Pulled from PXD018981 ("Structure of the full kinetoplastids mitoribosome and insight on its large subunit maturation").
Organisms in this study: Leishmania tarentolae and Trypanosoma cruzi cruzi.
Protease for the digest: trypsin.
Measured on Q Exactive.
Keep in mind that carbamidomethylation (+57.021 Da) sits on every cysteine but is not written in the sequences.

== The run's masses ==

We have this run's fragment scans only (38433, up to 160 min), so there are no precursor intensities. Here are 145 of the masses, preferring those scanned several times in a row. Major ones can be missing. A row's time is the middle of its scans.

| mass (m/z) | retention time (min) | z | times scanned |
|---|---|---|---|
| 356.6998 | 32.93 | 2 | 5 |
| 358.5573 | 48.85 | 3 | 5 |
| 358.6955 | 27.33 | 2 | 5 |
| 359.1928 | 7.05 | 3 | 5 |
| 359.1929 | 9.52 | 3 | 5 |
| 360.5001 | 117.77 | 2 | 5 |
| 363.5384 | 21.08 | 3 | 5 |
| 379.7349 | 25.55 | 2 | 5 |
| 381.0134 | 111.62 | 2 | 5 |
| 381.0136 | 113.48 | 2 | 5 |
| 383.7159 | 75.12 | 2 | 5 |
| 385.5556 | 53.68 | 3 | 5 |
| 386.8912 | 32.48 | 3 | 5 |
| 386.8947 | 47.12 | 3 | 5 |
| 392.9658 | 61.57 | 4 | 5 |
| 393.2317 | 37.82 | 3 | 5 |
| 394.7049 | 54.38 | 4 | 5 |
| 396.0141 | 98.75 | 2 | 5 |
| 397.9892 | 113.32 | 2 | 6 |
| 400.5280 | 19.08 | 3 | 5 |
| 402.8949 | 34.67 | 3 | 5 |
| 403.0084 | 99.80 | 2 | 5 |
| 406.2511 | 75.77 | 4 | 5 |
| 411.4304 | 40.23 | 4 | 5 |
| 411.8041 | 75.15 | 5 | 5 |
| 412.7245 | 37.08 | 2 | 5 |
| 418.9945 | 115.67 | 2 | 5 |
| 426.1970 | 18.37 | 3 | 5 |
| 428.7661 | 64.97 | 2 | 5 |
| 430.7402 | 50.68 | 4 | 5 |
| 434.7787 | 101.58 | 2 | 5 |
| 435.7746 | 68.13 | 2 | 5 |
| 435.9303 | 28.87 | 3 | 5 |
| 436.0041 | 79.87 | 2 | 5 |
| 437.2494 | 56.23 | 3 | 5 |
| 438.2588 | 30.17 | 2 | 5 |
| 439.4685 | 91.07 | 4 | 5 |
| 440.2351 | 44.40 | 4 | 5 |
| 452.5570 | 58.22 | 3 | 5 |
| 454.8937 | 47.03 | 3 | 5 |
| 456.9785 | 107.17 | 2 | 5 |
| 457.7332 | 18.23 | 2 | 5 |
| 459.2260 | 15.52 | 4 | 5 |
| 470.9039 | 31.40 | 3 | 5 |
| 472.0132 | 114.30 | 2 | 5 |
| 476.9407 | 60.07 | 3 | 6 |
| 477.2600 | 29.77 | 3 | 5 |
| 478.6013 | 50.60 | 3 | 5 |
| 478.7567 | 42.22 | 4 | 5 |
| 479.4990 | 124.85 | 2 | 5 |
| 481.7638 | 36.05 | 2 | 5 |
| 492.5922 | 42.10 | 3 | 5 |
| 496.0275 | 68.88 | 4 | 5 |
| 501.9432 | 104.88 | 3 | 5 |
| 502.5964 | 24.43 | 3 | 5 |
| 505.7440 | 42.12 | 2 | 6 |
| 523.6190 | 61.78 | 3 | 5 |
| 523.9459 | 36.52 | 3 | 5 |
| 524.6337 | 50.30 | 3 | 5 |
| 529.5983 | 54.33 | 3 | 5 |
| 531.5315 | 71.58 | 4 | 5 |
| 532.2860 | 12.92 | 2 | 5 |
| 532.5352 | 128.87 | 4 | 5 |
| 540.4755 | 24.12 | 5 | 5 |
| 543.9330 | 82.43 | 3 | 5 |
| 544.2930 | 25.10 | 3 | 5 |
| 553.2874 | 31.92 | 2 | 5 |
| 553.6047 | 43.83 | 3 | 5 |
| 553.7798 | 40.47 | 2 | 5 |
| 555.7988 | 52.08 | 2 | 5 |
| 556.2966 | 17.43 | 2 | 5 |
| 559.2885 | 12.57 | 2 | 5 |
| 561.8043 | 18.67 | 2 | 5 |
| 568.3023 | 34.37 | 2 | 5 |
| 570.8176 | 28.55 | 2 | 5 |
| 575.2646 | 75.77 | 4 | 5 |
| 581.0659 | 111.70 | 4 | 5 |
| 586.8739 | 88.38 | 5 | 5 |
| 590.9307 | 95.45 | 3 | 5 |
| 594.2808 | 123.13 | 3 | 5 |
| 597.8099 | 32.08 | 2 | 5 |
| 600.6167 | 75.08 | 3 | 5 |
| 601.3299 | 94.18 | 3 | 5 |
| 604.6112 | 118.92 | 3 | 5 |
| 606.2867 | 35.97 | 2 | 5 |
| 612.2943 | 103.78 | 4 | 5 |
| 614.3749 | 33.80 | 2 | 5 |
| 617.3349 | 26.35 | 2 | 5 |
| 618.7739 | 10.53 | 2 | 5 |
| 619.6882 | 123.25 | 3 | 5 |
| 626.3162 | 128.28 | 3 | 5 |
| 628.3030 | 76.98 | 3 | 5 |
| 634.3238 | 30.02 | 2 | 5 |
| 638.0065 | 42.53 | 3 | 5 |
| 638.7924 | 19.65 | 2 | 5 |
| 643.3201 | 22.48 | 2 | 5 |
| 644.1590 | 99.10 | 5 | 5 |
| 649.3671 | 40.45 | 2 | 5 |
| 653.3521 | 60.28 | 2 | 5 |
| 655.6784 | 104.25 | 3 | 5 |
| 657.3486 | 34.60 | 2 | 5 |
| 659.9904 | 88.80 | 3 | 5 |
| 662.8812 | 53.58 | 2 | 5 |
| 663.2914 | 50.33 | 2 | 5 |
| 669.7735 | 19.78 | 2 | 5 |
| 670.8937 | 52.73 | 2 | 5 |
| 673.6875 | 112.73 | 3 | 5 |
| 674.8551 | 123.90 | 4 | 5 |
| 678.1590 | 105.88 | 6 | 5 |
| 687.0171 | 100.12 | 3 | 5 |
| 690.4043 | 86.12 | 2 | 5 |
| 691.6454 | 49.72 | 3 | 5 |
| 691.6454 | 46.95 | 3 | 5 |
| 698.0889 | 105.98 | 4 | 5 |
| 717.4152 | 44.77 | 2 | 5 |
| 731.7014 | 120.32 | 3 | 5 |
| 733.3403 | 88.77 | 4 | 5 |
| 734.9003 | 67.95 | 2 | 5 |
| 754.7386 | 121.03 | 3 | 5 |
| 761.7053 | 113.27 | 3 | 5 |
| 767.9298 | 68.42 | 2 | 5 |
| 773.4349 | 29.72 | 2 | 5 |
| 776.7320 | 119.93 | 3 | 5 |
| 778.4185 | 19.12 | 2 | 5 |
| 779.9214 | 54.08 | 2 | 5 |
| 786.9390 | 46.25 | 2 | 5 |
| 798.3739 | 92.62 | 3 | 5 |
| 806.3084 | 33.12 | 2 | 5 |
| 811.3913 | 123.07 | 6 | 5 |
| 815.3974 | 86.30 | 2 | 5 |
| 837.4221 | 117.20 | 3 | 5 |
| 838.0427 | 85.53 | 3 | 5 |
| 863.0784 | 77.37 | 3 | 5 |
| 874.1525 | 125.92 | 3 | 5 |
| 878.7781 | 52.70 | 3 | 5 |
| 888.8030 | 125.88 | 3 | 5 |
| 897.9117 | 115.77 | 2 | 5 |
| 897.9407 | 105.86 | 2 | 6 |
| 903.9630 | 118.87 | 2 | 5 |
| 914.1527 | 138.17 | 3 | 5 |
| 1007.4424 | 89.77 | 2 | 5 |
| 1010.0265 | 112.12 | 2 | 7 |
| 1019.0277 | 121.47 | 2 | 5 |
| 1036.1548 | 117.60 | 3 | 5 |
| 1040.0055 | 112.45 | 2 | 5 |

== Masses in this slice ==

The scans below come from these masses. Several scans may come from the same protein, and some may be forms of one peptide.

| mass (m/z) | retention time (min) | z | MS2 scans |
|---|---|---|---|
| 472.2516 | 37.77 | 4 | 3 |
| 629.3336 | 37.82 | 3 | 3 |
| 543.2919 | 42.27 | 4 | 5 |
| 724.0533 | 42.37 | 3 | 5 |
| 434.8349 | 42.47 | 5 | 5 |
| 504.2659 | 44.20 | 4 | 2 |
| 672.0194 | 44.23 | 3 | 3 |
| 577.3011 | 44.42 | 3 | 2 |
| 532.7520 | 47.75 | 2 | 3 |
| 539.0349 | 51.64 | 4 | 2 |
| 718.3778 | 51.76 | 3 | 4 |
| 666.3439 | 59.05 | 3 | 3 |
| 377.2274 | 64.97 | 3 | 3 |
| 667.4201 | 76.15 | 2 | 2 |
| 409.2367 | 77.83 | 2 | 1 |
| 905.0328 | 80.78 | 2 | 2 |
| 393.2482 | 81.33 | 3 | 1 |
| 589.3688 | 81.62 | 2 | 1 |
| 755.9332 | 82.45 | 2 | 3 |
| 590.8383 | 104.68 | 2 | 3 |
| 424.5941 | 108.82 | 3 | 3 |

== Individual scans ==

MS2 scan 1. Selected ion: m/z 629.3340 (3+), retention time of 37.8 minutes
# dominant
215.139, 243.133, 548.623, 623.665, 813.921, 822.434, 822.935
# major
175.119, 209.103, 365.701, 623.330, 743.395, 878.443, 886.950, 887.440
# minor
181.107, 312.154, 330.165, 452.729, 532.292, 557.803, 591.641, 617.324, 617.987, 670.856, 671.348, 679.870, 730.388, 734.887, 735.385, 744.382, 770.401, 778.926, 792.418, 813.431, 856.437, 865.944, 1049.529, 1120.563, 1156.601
Matched peaks:
822.94	y16++ M+1
822.43	y16++
215.14	a2
548.62	y16+++
813.92	y16-NH3++
623.67	p-NH3+++
243.13	b2
175.12	y1
887.44	y9-NH3
623.33	p-H2O+++
878.44	y17-NH3++
365.70	y7++
886.95	y17++
743.40	y14++
735.39	y14-NH3++ M+1
856.44	b17++
770.40	y15-NH3++
591.64	y17+++
670.86	y13-NH3++
778.93	y15++
813.43	y16-H2O++
330.17	b3
557.80	y11++
532.29	y5
730.39	y7
1156.60	b11
734.89	y14-NH3++
452.73	y9++
312.15	b3-H2O
Peptide: LESAQSRPISSPTGSGRR - 0.99
Protein: Small ribosomal subunit protein uS5 C-terminal domain-containing protein (C3747_40g133, A0A2V2V3D5, Trypanosoma cruzi)

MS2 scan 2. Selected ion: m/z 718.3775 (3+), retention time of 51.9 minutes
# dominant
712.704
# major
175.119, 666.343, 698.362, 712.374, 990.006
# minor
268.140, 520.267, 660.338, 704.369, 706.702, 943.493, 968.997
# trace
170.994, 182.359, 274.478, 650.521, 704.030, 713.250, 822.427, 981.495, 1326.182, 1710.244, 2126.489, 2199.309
Compared with scan 1, this peptide measures about 267.13 Da heavier. Shared peaks include scan 1's y1 and y16++. Shifted by that mass, divided by the ion's charge: that scan's b17++ to 990.01 (b19++ here).
Matched peaks:
712.70	p-NH3+++
175.12	y1
990.01	b19++
520.27	b9++
943.49	y18++
268.14	b2
660.34	b12-NH3++
822.43	y16++
981.50	b19-NH3++
Peptide: [-17.0265]-QRLESAQSRPISSPTGSGRR - 0.90
Protein: Small ribosomal subunit protein uS5 C-terminal domain-containing protein (C3747_40g133, A0A2V2V3D5, Trypanosoma cruzi)

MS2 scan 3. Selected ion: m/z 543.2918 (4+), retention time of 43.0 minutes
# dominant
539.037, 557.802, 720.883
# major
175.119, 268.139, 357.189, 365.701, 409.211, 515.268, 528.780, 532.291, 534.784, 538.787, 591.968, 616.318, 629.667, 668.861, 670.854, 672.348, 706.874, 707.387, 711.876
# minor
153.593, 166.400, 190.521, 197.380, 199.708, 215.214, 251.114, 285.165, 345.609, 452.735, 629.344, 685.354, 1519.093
Compared with scan 2, this peptide measures about 17.03 Da heavier. Recurring here: that scan's y1. Shifted by that mass, divided by the ion's charge: scan 2's b2 to 285.17, b9++ to 528.78.
Matched peaks:
557.80	y11++
720.88	b13++
539.04	p-NH3++++
538.79	p-H2O++++
528.78	b9++
532.29	y5
175.12	y1
670.85	y13-NH3++
711.88	b13-H2O++
668.86	b12-NH3++
515.27	y5-NH3
357.19	y7-NH3++
616.32	y6-NH3
365.70	y7++
268.14	b2-NH3
409.21	y8++
452.74	y9++
685.35	b6
629.34	y18+++
285.17	b2
Peptide: QRLESAQSRPISSPTGSGRR - 0.90
Protein: Small ribosomal subunit protein uS5 C-terminal domain-containing protein (C3747_40g133, A0A2V2V3D5, Trypanosoma cruzi)

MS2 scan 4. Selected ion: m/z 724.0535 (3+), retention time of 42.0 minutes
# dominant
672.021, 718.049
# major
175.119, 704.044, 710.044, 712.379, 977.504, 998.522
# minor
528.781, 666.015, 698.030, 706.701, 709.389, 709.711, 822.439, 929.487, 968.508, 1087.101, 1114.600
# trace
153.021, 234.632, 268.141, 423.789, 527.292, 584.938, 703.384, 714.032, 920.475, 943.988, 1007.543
Against scan 2, this peptide measures about 17.03 Da heavier. Recurring here: that scan's y1 and y16++. Shifted by that mass, divided by the ion's charge: scan 2's b9++ to 528.78, b19++ to 998.52.
Matched peaks:
718.05	p-H2O+++
175.12	y1
998.52	b19++
712.38	y7-H2O
528.78	b9++
1114.60	y11
822.44	y16++
920.48	b18++
268.14	b2-NH3
527.29	b4
Peptide: QRLESAQSRPISSPTGSGRR - 0.60; else something unlisted - 0.40
Protein: Small ribosomal subunit protein uS5 C-terminal domain-containing protein (C3747_40g133, A0A2V2V3D5, Trypanosoma cruzi), if the peptide is right

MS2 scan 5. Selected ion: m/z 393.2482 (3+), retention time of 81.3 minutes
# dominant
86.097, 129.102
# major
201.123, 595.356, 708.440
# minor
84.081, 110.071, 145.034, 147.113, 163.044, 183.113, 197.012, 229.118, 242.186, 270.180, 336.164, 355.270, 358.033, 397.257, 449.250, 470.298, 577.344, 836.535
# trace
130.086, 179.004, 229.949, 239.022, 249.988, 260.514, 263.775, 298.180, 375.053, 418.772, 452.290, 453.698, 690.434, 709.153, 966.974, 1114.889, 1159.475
Matched peaks:
86.10	immonium L/I
129.10	y1-H2O
595.36	y5
201.12	a2
708.44	y6
84.08	immonium K-NH3
110.07	immonium H
147.11	y1
449.25	internal-LPTH
229.12	b2
577.34	y5-H2O
836.54	y7
336.16	internal-PTH
242.19	y2-H2O
397.26	y3
470.30	b4
355.27	internal-IKL
452.29	b4-H2O
298.18	y5++
130.09	y1-NH3
418.77	y7++
690.43	y6-H2O
Peptide: LDIKLPTHIK - 0.99
Protein: Small ribosomal subunit protein uS5 C-terminal domain-containing protein (C3747_40g133, A0A2V2V3D5, Trypanosoma cruzi)

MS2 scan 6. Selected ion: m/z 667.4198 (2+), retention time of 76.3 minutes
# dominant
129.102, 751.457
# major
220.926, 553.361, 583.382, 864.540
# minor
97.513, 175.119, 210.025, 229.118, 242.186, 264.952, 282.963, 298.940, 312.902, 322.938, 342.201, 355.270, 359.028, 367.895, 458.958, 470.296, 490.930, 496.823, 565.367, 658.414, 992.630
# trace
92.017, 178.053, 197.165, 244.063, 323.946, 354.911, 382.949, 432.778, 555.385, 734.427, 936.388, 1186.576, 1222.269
Relative to scan 5, the neutral mass is about 156.10 Da heavier. Shared peaks include that scan's b2 and b4. Moved by the same mass, divided by the ion's charge: that scan's y3 to 553.36 (y4 here), y5 to 751.46 (y6 here), y6 to 864.54 (y7 here), y7 to 992.63 (y8 here), y7++ to 496.82 (y8++ here).
Matched peaks:
751.46	y6
864.54	y7
553.36	y4
583.38	b5
242.19	internal-IK
992.63	y8
470.30	b4
175.12	y1
342.20	b3
229.12	b2
496.82	y8++
565.37	b5-H2O
658.41	p-H2O++
355.27	internal-IKL
555.39	a5
734.43	y6-NH3
432.78	y7++
Peptide: LDIKLPTHIKR - 0.99
Protein: Small ribosomal subunit protein uS5 C-terminal domain-containing protein (C3747_40g133, A0A2V2V3D5, Trypanosoma cruzi)

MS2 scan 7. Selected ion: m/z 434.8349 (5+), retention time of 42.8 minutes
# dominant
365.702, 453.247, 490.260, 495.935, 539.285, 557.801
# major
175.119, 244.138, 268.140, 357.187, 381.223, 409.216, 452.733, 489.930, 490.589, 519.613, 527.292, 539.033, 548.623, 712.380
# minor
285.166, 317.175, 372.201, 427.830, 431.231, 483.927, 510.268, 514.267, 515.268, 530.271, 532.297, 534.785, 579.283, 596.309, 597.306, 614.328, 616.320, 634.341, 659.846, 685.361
The same neutral mass as scan 3, at another charge and at about the same time. Recurring here: that scan's b2, b6, y1, y5, y7++, y8++, y9++ and y11++.
Matched peaks:
495.94	y14+++
453.25	y13+++
365.70	y7++
557.80	y11++
548.62	y16+++
268.14	b2-NH3
175.12	y1
381.22	b3-NH3
519.61	y15+++
527.29	b4
452.73	y9++
409.22	y8++
712.38	y7-H2O
244.14	y7+++
357.19	y7-NH3++
614.33	b5
510.27	b4-NH3
285.17	b2
597.31	b5-NH3
317.18	y6++
372.20	y11+++
515.27	y5-NH3
616.32	y6-NH3
431.23	p-H2O^5
532.30	y5
685.36	b6
596.31	b5-H2O
Peptide: QRLESAQSRPISSPTGSGRR - 0.99
Protein: Small ribosomal subunit protein uS5 C-terminal domain-containing protein (C3747_40g133, A0A2V2V3D5, Trypanosoma cruzi)

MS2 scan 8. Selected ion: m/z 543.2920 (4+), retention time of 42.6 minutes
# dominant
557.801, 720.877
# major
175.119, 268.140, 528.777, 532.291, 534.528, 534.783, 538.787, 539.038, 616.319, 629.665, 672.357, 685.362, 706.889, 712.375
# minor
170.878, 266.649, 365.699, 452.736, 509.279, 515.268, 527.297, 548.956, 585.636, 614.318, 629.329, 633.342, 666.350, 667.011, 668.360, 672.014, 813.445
Same neutral mass as scan 7, at another charge and at about the same time. Shared peaks include scan 7's b4, b5, b6, y1, y5, y7++, y9++ and y11++.
Matched peaks:
557.80	y11++
720.88	b13++
539.04	p-NH3++++
538.79	p-H2O++++
712.38	y7-H2O
532.29	y5
175.12	y1
268.14	b2-NH3
685.36	b6
616.32	y6-NH3
528.78	b9++
365.70	y7++
668.36	b12-H2O++
515.27	y5-NH3
527.30	b4
633.34	y6
266.65	y5++
509.28	y10++
452.74	y9++
629.33	y18+++
614.32	b5
Peptide: QRLESAQSRPISSPTGSGRR - 0.99
Protein: Small ribosomal subunit protein uS5 C-terminal domain-containing protein (C3747_40g133, A0A2V2V3D5, Trypanosoma cruzi)

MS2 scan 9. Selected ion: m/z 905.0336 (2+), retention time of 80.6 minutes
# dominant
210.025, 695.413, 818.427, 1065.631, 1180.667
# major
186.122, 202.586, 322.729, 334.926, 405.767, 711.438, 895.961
Matched peaks:
1180.67	y11
1065.63	y10
695.41	y6
Peptide: LGKTTKDLGSIPIVNPR - 0.60; else something unlisted - 0.40
Protein: Small ribosomal subunit protein uS5 C-terminal domain-containing protein (C3747_40g133, A0A2V2V3D5, Trypanosoma cruzi), if the peptide is right

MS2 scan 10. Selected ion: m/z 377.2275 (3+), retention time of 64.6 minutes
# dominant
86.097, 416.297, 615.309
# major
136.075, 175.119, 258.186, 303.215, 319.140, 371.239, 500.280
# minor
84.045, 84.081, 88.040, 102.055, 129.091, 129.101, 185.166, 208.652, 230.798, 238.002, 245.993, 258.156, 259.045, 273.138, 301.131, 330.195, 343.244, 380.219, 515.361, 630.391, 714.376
Matched peaks:
615.31	b5
86.10	immonium L/I
416.30	y3
175.12	y1
371.24	b3
303.22	y2
500.28	b4
258.19	y4++
102.06	immonium E
258.16	b2
515.36	y4
84.05	immonium E-H2O
84.08	immonium K-NH3
714.38	b6
208.65	y3++
380.22	y6++
630.39	y5
88.04	immonium D
343.24	a3
Peptide: RTLEDVLKR - 0.99
Protein: Small ribosomal subunit protein uS5 C-terminal domain-containing protein (C3747_40g133, A0A2V2V3D5, Trypanosoma cruzi)

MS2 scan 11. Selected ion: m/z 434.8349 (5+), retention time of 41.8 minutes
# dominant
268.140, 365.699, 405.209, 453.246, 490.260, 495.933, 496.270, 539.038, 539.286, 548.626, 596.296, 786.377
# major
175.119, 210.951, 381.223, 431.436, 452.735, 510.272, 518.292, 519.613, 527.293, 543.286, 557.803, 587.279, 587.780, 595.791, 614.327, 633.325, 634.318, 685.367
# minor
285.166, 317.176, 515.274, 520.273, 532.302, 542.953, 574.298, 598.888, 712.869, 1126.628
Same precursor as scan 7. The peaks in common include that scan's y6++, y7++, y9++, y11++, y13+++, y14+++, y15+++ and y16+++.
Matched peaks:
496.27	y14+++ M+1
495.93	y14+++
365.70	y7++
453.25	y13+++
268.14	b2-NH3
548.63	y16+++
557.80	y11++
175.12	y1
519.61	y15+++
527.29	b4
431.44	p-NH3^5
614.33	b5
510.27	b4-NH3
381.22	b3-NH3
452.74	y9++
685.37	b6
285.17	b2
520.27	b9-NH3++
317.18	y6++
515.27	y5-NH3
532.30	y5
Peptide: QRLESAQSRPISSPTGSGRR - 0.99
Protein: Small ribosomal subunit protein uS5 C-terminal domain-containing protein (C3747_40g133, A0A2V2V3D5, Trypanosoma cruzi)

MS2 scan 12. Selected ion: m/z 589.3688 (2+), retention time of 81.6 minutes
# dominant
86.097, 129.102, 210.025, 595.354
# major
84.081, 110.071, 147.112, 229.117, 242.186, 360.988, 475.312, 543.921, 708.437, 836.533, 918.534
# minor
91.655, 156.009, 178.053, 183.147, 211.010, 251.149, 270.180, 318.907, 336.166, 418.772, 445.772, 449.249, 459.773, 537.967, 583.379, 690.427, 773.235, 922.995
Same neutral mass as scan 5, at another charge and at about the same time. Shared peaks include that scan's b2, y1, y5, y6, y7 and y7++.
Matched peaks:
129.10	y1-H2O
86.10	immonium L/I
595.35	y5
708.44	y6
110.07	immonium H
836.53	y7
84.08	immonium K-NH3
475.31	y8++
229.12	b2
147.11	y1
918.53	b8
242.19	y2-H2O
583.38	b5
449.25	internal-LPTH
251.15	internal-HI
418.77	y7++
690.43	y6-H2O
459.77	b8++
336.17	internal-PTH
Peptide: LDIKLPTHIK - 0.99
Protein: Small ribosomal subunit protein uS5 C-terminal domain-containing protein (C3747_40g133, A0A2V2V3D5, Trypanosoma cruzi)

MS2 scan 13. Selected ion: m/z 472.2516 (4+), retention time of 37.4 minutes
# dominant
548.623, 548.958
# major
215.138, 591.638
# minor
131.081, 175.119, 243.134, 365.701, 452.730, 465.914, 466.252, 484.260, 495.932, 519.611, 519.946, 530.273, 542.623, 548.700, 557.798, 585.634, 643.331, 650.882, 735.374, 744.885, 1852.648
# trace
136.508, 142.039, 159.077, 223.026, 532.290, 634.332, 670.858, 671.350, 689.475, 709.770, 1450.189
The same neutral mass as scan 1, at another charge and at about the same time. The peaks in common include scan 1's b2, y1, y5, y7++, y9++, y11++, y16+++ and y17+++.
Matched peaks:
548.96	y16+++ M+1
548.62	y16+++
591.64	y17+++
215.14	a2
243.13	b2
175.12	y1
131.08	internal-SA-CO
365.70	y7++
519.95	y15+++ M+1
519.61	y15+++
557.80	y11++
495.93	y14+++
452.73	y9++
670.86	y13-NH3++
532.29	y5
159.08	internal-SA
Peptide: LESAQSRPISSPTGSGRR - 0.99
Protein: Small ribosomal subunit protein uS5 C-terminal domain-containing protein (C3747_40g133, A0A2V2V3D5, Trypanosoma cruzi)

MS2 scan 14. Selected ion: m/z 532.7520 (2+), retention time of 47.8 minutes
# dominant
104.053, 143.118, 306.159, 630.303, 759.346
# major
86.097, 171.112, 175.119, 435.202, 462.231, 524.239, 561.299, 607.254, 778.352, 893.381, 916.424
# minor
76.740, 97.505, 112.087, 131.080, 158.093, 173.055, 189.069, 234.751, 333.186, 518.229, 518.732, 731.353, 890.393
Matched peaks:
306.16	y2
143.12	internal-GL-CO
759.35	b7
104.05	immonium M
630.30	b6
175.12	y1
435.20	y3
86.10	immonium L/I
916.42	y8-NH3
171.11	internal-GL
524.24	p-NH3++
607.25	y5
112.09	immonium R-NH3
731.35	a7
890.39	b8
158.09	y1-NH3
189.07	b2
173.06	internal-GD
Peptide: MGLRGDEMR - 0.99
Protein: Small ribosomal subunit protein uS5 C-terminal domain-containing protein (C3747_40g133, A0A2V2V3D5, Trypanosoma cruzi)

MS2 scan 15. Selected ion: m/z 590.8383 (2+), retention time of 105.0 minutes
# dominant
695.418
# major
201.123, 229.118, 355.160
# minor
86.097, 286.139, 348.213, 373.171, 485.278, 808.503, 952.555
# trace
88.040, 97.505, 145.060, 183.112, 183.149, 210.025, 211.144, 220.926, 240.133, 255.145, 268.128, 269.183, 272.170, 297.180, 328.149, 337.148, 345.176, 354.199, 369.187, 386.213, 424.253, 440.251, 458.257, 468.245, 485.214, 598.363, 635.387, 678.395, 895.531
Matched peaks:
695.42	y6
355.16	b4-H2O
201.12	a2
229.12	b2
952.56	y9
373.17	b4
286.14	b3
348.21	y6++
86.10	immonium L/I
808.50	y7
485.28	y4
468.25	b5-H2O
272.17	y2
183.15	internal-IP-CO
895.53	y8
255.15	y2-NH3
424.25	internal-PIVN
268.13	b3-H2O
386.21	y3
211.14	internal-IP
598.36	y5
345.18	a4
88.04	a1
369.19	y3-NH3
145.06	internal-GS
Peptide: DLGSIPIVNPR - 0.99
Protein: Small ribosomal subunit protein uS5 C-terminal domain-containing protein (C3747_40g133, A0A2V2V3D5, Trypanosoma cruzi)

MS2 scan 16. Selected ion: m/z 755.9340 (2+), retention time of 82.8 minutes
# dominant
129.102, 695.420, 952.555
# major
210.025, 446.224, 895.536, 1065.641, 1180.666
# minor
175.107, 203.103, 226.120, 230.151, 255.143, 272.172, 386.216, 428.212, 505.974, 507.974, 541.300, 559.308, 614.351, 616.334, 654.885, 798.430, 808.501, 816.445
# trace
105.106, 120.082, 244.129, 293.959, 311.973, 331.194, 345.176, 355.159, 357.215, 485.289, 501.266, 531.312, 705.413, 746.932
Relative to scan 15, the neutral mass is about 330.19 Da heavier. Recurring here: that scan's y2, y3, y6, y7, y8 and y9. Shifted by that mass: scan 15's b2 to 559.31 (b5 here), b3 to 616.33 (b6 here).
Matched peaks:
695.42	y6
952.56	y9
1180.67	y11
1065.64	y10
446.22	b4
895.54	y8
654.89	y12++
808.50	y7
272.17	y2
559.31	b5
386.22	y3
428.21	b4-H2O
175.11	a2
203.10	b2
798.43	b8-H2O
541.30	b5-H2O
816.45	b8
230.15	internal-TK
255.14	y2-NH3
616.33	b6
705.41	y13++
357.22	internal-KDL
244.13	internal-KD
746.93	p-H2O++
331.19	b3
531.31	a5
345.18	internal-TKD
Peptide: TTKDLGSIPIVNPR - 0.99
Protein: Small ribosomal subunit protein uS5 C-terminal domain-containing protein (C3747_40g133, A0A2V2V3D5, Trypanosoma cruzi)

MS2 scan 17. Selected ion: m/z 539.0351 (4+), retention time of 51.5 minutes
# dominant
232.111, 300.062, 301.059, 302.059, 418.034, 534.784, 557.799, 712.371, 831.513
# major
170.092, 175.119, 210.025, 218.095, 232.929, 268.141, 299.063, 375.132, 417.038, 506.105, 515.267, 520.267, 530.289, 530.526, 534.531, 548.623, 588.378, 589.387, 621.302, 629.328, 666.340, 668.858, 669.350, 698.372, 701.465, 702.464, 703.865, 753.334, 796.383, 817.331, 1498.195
The same neutral mass as scan 2, in a different charge state and at about the same time. Recurring here: scan 2's b2, b9++ and y1.
Matched peaks:
557.80	y11++
712.37	b13++
534.78	p-NH3++++
175.12	y1
520.27	b9++
534.53	p-H2O++++
629.33	y18+++
703.87	b13-NH3++
668.86	b12++
548.62	y16+++
268.14	b2
515.27	y5-NH3
796.38	b7
Peptide: [-17.0265]-QRLESAQSRPISSPTGSGRR - 0.90
Protein: Small ribosomal subunit protein uS5 C-terminal domain-containing protein (C3747_40g133, A0A2V2V3D5, Trypanosoma cruzi)

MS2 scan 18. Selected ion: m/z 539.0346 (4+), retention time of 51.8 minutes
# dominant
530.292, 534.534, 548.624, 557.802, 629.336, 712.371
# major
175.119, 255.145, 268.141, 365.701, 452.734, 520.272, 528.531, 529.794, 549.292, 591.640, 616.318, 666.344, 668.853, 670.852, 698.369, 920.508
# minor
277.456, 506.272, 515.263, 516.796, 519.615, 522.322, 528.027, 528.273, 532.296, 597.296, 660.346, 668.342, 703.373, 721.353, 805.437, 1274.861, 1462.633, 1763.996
The same neutral mass as scan 2, in a different charge state and at about the same time. Shared peaks include scan 2's b2, b9++ and y1.
Matched peaks:
712.37	b13++
557.80	y11++
534.53	p-H2O++++
548.62	y16+++
629.34	y18+++
175.12	y1
668.85	b12++
591.64	y17+++
520.27	b9++
616.32	y6-NH3
452.73	y9++
268.14	b2
365.70	y7++
549.29	y11-NH3++
670.85	y13-NH3++
532.30	y5
515.26	y5-NH3
597.30	b5
668.34	b6
660.35	b19+++
519.62	y15+++
703.37	b13-H2O++
Peptide: [-17.0265]-QRLESAQSRPISSPTGSGRR - 0.99
Protein: Small ribosomal subunit protein uS5 C-terminal domain-containing protein (C3747_40g133, A0A2V2V3D5, Trypanosoma cruzi)

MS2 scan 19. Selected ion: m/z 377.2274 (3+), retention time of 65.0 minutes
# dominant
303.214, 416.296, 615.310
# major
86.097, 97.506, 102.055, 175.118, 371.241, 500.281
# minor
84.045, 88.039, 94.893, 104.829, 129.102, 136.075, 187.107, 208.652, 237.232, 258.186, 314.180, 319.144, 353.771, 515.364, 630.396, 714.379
Same precursor as scan 10 and at about the same time. Shared peaks include that scan's b6, y1, y2, y3, y3++, y4, y4++ and y5.
Matched peaks:
615.31	b5
416.30	y3
303.21	y2
86.10	immonium L/I
371.24	b3
175.12	y1
102.06	immonium E
500.28	b4
630.40	y5
258.19	y4++
208.65	y3++
515.36	y4
88.04	immonium D
84.05	immonium E-H2O
714.38	b6
Peptide: RTLEDVLKR - 0.99
Protein: Small ribosomal subunit protein uS5 C-terminal domain-containing protein (C3747_40g133, A0A2V2V3D5, Trypanosoma cruzi)

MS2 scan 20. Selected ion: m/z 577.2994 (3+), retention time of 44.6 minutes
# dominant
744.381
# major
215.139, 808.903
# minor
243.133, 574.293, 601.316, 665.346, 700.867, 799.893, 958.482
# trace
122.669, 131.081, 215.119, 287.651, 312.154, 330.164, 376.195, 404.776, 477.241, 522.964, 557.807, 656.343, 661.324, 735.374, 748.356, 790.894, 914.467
Against scan 13, this peptide measures about 156.10 Da lighter. Recurring here: that scan's b2. Moved by the same mass, divided by the ion's charge: that scan's y5 to 376.20 (y4 here), y7++ to 287.65 (y6++ here).
Matched peaks:
744.38	y15++
215.14	a2
808.90	y16++
665.35	y13++
700.87	y14++
243.13	b2
601.32	y12++
799.89	y16-H2O++
574.29	y6
735.37	y15-H2O++
287.65	y6++
477.24	y5
330.16	b3
748.36	y8
376.20	y4
557.81	y11++
656.34	y13-H2O++
661.32	y7
312.15	b3-H2O
Peptide: LESAQSRPISSPTGSGR - 0.99
Protein: Small ribosomal subunit protein uS5 C-terminal domain-containing protein (C3747_40g133, A0A2V2V3D5, Trypanosoma cruzi)

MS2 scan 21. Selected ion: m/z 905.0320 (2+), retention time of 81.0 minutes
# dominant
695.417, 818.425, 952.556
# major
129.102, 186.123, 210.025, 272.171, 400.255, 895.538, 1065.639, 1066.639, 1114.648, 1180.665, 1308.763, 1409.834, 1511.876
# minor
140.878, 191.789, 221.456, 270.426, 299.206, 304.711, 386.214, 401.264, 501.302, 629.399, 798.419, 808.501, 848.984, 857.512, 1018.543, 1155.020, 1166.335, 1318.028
Relative to scan 16, this peptide measures about 298.20 Da heavier. The peaks in common include that scan's y2, y3, y6, y7, y8, y9, y10 and y11. Shifted by that mass: scan 16's b2 to 501.30 (b5 here), b3 to 629.40 (b6 here), b5 to 857.51 (b8 here), b8 to 1114.65 (b11 here).
Matched peaks:
952.56	y9
695.42	y6
1180.67	y11
1066.64	y10 M+1
1114.65	b11
1065.64	y10
400.26	b4
895.54	y8
1308.76	y12
272.17	y2
186.12	internal-GK
857.51	b8
808.50	y7
629.40	b6
501.30	b5
299.21	b3
386.21	y3
Peptide: LGKTTKDLGSIPIVNPR - 0.99
Protein: Small ribosomal subunit protein uS5 C-terminal domain-containing protein (C3747_40g133, A0A2V2V3D5, Trypanosoma cruzi)

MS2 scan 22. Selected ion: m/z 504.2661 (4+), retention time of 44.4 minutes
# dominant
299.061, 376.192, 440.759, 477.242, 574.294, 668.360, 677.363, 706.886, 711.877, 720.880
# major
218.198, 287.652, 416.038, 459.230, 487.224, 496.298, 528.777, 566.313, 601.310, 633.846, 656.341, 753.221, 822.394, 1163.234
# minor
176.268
Against scan 3, this peptide measures about 156.10 Da lighter. Shared peaks include that scan's b9++ and b13++. Shifted by that mass, divided by the ion's charge: scan 3's y5 to 376.19 (y4 here), y7++ to 287.65 (y6++ here).
Matched peaks:
376.19	y4
720.88	b13++
677.36	b12++
711.88	b13-H2O++
477.24	y5
574.29	y6
668.36	b12-H2O++
287.65	y6++
528.78	b9++
601.31	y12++
633.85	b11++
656.34	y13-H2O++
459.23	y5-H2O
Peptide: QRLESAQSRPISSPTGSGR - 0.90
Protein: Small ribosomal subunit protein uS5 C-terminal domain-containing protein (C3747_40g133, A0A2V2V3D5, Trypanosoma cruzi)

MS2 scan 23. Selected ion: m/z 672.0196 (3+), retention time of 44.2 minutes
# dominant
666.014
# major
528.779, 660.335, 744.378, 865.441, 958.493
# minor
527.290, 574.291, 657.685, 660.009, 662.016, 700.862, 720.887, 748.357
The same neutral mass as scan 22, in a different charge state and at about the same time. Recurring here: that scan's b9++, b13++ and y6.
Matched peaks:
666.01	p-H2O+++
528.78	b9++
958.49	y10
865.44	y17++
744.38	y15++
748.36	y8
700.86	y14++
527.29	b4
720.89	b13++
574.29	y6
Peptide: QRLESAQSRPISSPTGSGR - 0.90
Protein: Small ribosomal subunit protein uS5 C-terminal domain-containing protein (C3747_40g133, A0A2V2V3D5, Trypanosoma cruzi)

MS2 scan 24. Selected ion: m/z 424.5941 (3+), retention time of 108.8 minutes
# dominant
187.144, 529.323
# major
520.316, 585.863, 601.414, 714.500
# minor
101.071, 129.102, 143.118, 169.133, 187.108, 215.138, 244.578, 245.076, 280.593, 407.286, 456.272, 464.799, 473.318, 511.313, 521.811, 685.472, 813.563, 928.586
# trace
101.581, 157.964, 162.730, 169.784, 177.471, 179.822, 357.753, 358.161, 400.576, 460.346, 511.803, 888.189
Matched peaks:
187.14	a2
529.32	y9++
520.32	y9-H2O++
585.86	y10++
714.50	y6
601.41	y5
245.08	internal-ED
473.32	y4
464.80	y8++
215.14	b2
407.29	y7++
129.10	y1-H2O
928.59	y8
813.56	y7
187.11	y2-NH3
357.75	y6++
358.16	internal-LED
Peptide: TLEDVLKRLGK - 0.99
Protein: Small ribosomal subunit protein uS5 C-terminal domain-containing protein (C3747_40g133, A0A2V2V3D5, Trypanosoma cruzi)

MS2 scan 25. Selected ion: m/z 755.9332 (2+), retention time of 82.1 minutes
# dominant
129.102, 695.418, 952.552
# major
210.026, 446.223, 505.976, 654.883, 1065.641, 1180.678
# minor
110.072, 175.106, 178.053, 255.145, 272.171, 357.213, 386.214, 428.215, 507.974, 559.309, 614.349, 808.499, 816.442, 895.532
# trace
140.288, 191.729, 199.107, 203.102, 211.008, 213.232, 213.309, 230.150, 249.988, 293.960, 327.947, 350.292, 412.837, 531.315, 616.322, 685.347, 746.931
The same precursor as scan 16. Recurring here: that scan's y3, y6, y7, y8, y9, y10, y11 and y12++.
Matched peaks:
695.42	y6
952.55	y9
1180.68	y11
1065.64	y10
446.22	b4
654.88	y12++
895.53	y8
808.50	y7
272.17	y2
559.31	b5
386.21	y3
816.44	b8
255.15	y2-NH3
428.22	b4-H2O
357.21	internal-KDL
175.11	a2
531.32	a5
616.32	b6
746.93	p-H2O++
685.35	b7-H2O
230.15	internal-TK
203.10	b2
Peptide: TTKDLGSIPIVNPR - 0.99
Protein: Small ribosomal subunit protein uS5 C-terminal domain-containing protein (C3747_40g133, A0A2V2V3D5, Trypanosoma cruzi)

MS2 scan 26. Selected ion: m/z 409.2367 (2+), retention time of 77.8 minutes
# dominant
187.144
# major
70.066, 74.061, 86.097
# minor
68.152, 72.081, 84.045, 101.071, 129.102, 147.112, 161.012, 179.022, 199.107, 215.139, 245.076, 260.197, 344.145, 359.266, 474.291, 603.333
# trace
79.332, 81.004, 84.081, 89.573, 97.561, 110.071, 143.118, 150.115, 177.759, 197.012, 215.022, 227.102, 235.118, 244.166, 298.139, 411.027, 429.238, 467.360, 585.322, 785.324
Relative to scan 24, this peptide measures about 454.30 Da lighter. Recurring here: scan 24's b2. Shifted by that mass: scan 24's y5 to 147.11 (y1 here), y6 to 260.20 (y2 here), y7 to 359.27 (y3 here), y8 to 474.29 (y4 here).
Matched peaks:
187.14	a2
86.10	immonium L/I
74.06	a1
603.33	y5
215.14	b2
344.15	internal-EDV
147.11	y1
260.20	y2
72.08	immonium V
84.05	immonium E-H2O
359.27	y3
245.08	internal-ED
129.10	y1-H2O
474.29	y4
585.32	y5-H2O
84.08	immonium K-NH3
Peptide: TLEDVLK - 0.99
Protein: Small ribosomal subunit protein uS5 C-terminal domain-containing protein (C3747_40g133, A0A2V2V3D5, Trypanosoma cruzi)

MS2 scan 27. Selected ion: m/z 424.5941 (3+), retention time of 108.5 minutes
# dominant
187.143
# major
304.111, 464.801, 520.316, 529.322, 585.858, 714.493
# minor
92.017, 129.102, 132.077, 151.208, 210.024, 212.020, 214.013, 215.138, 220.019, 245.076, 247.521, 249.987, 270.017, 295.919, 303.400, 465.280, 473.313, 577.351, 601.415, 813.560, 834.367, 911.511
Same precursor as scan 24 and at about the same time. Recurring here: that scan's b2, y4, y5, y6, y7, y8++, y9++ and y10++.
Matched peaks:
187.14	a2
529.32	y9++
520.32	y9-H2O++
464.80	y8++
585.86	y10++
714.49	y6
215.14	b2
129.10	y1-H2O
601.42	y5
245.08	internal-ED
473.31	y4
813.56	y7
577.35	y10-NH3++
Peptide: TLEDVLKRLGK - 0.99
Protein: Small ribosomal subunit protein uS5 C-terminal domain-containing protein (C3747_40g133, A0A2V2V3D5, Trypanosoma cruzi)

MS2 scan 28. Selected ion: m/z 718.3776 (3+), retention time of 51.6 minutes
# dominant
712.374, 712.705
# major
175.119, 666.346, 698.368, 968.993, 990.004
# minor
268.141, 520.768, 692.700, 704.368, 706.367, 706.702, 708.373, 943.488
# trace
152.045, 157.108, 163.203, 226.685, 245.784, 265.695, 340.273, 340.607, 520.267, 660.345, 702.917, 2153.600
Same precursor as scan 2 and at about the same time. Recurring here: that scan's b2, b9++, b19++, y1 and y18++.
Matched peaks:
712.71	p-NH3+++
712.37	b13++
175.12	y1
990.00	b19++
268.14	b2
943.49	y18++
520.27	b9++
157.11	y1-H2O
660.35	b12-NH3++
Peptide: [-17.0265]-QRLESAQSRPISSPTGSGRR - 0.60; else something unlisted - 0.40
Protein: Small ribosomal subunit protein uS5 C-terminal domain-containing protein (C3747_40g133, A0A2V2V3D5, Trypanosoma cruzi), if the peptide is right

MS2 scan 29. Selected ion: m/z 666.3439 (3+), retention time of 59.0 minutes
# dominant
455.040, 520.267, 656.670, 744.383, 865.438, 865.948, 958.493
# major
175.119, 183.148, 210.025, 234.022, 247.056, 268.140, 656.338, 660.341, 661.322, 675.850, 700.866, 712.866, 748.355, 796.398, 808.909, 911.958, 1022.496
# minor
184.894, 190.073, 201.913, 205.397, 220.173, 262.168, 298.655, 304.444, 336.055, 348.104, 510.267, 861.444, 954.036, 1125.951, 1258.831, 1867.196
Relative to scan 23, this peptide measures about 17.03 Da lighter. Shared peaks include that scan's y8, y10, y14++, y15++ and y17++. Moved by the same mass, divided by the ion's charge: scan 23's b4 to 510.27, b9++ to 520.27.
Matched peaks:
865.44	y17++
958.49	y10
744.38	y15++
520.27	b9++
268.14	b2
660.34	p-H2O+++
1022.50	b9-NH3
748.36	y8
656.34	y13-H2O++
700.87	y14++
796.40	b7
808.91	y16++
911.96	b18++
661.32	y7
175.12	y1
510.27	b4
861.44	y9
Peptide: [-17.0265]-QRLESAQSRPISSPTGSGR - 0.99
Protein: Small ribosomal subunit protein uS5 C-terminal domain-containing protein (C3747_40g133, A0A2V2V3D5, Trypanosoma cruzi)

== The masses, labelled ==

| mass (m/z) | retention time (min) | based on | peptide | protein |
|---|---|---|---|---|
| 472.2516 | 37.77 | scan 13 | LESAQSRPISSPTGSGRR | Small ribosomal subunit protein uS5 C-terminal domain-containing protein (A0A2V2V3D5) |
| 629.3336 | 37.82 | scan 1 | LESAQSRPISSPTGSGRR | Small ribosomal subunit protein uS5 C-terminal domain-containing protein (A0A2V2V3D5) |
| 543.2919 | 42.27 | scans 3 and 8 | QRLESAQSRPISSPTGSGRR | Small ribosomal subunit protein uS5 C-terminal domain-containing protein (A0A2V2V3D5) |
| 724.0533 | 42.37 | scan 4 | QRLESAQSRPISSPTGSGRR (uncertain) | Small ribosomal subunit protein uS5 C-terminal domain-containing protein (A0A2V2V3D5), if the peptide is right |
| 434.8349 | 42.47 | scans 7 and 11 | QRLESAQSRPISSPTGSGRR | Small ribosomal subunit protein uS5 C-terminal domain-containing protein (A0A2V2V3D5) |
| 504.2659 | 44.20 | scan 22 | QRLESAQSRPISSPTGSGR | Small ribosomal subunit protein uS5 C-terminal domain-containing protein (A0A2V2V3D5) |
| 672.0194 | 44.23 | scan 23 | QRLESAQSRPISSPTGSGR | Small ribosomal subunit protein uS5 C-terminal domain-containing protein (A0A2V2V3D5) |
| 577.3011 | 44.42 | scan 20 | LESAQSRPISSPTGSGR | Small ribosomal subunit protein uS5 C-terminal domain-containing protein (A0A2V2V3D5) |
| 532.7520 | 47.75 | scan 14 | MGLRGDEMR | Small ribosomal subunit protein uS5 C-terminal domain-containing protein (A0A2V2V3D5) |
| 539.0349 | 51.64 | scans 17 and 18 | [-17.0265]-QRLESAQSRPISSPTGSGRR | Small ribosomal subunit protein uS5 C-terminal domain-containing protein (A0A2V2V3D5) |
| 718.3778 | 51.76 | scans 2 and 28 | [-17.0265]-QRLESAQSRPISSPTGSGRR | Small ribosomal subunit protein uS5 C-terminal domain-containing protein (A0A2V2V3D5) |
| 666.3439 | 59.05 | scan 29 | [-17.0265]-QRLESAQSRPISSPTGSGR | Small ribosomal subunit protein uS5 C-terminal domain-containing protein (A0A2V2V3D5) |
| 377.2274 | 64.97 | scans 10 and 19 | RTLEDVLKR | Small ribosomal subunit protein uS5 C-terminal domain-containing protein (A0A2V2V3D5) |
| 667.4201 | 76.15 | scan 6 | LDIKLPTHIKR | Small ribosomal subunit protein uS5 C-terminal domain-containing protein (A0A2V2V3D5) |
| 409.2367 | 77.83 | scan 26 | TLEDVLK | Small ribosomal subunit protein uS5 C-terminal domain-containing protein (A0A2V2V3D5) |
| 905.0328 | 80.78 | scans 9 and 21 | LGKTTKDLGSIPIVNPR | Small ribosomal subunit protein uS5 C-terminal domain-containing protein (A0A2V2V3D5) |
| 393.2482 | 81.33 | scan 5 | LDIKLPTHIK | Small ribosomal subunit protein uS5 C-terminal domain-containing protein (A0A2V2V3D5) |
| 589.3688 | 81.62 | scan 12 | LDIKLPTHIK | Small ribosomal subunit protein uS5 C-terminal domain-containing protein (A0A2V2V3D5) |
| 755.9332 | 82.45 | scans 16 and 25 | TTKDLGSIPIVNPR | Small ribosomal subunit protein uS5 C-terminal domain-containing protein (A0A2V2V3D5) |
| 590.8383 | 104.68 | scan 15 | DLGSIPIVNPR | Small ribosomal subunit protein uS5 C-terminal domain-containing protein (A0A2V2V3D5) |
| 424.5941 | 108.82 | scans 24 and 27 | TLEDVLKRLGK | Small ribosomal subunit protein uS5 C-terminal domain-containing protein (A0A2V2V3D5) |

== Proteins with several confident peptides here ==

- Scans 1, 2, 3, 5, 6, 7, 8, 10, 11, 12, 13, 14, 15, 16, 17, 18, 19, 20, 21, 22, 23, 24, 25, 26, 27 and 29: 13 peptides of Small ribosomal subunit protein uS5 C-terminal domain-containing protein (C3747_40g133, A0A2V2V3D5, Trypanosoma cruzi). These scans cover residues 365-429 of its 434 residues. Scans 4, 9 and 28 may belong here too.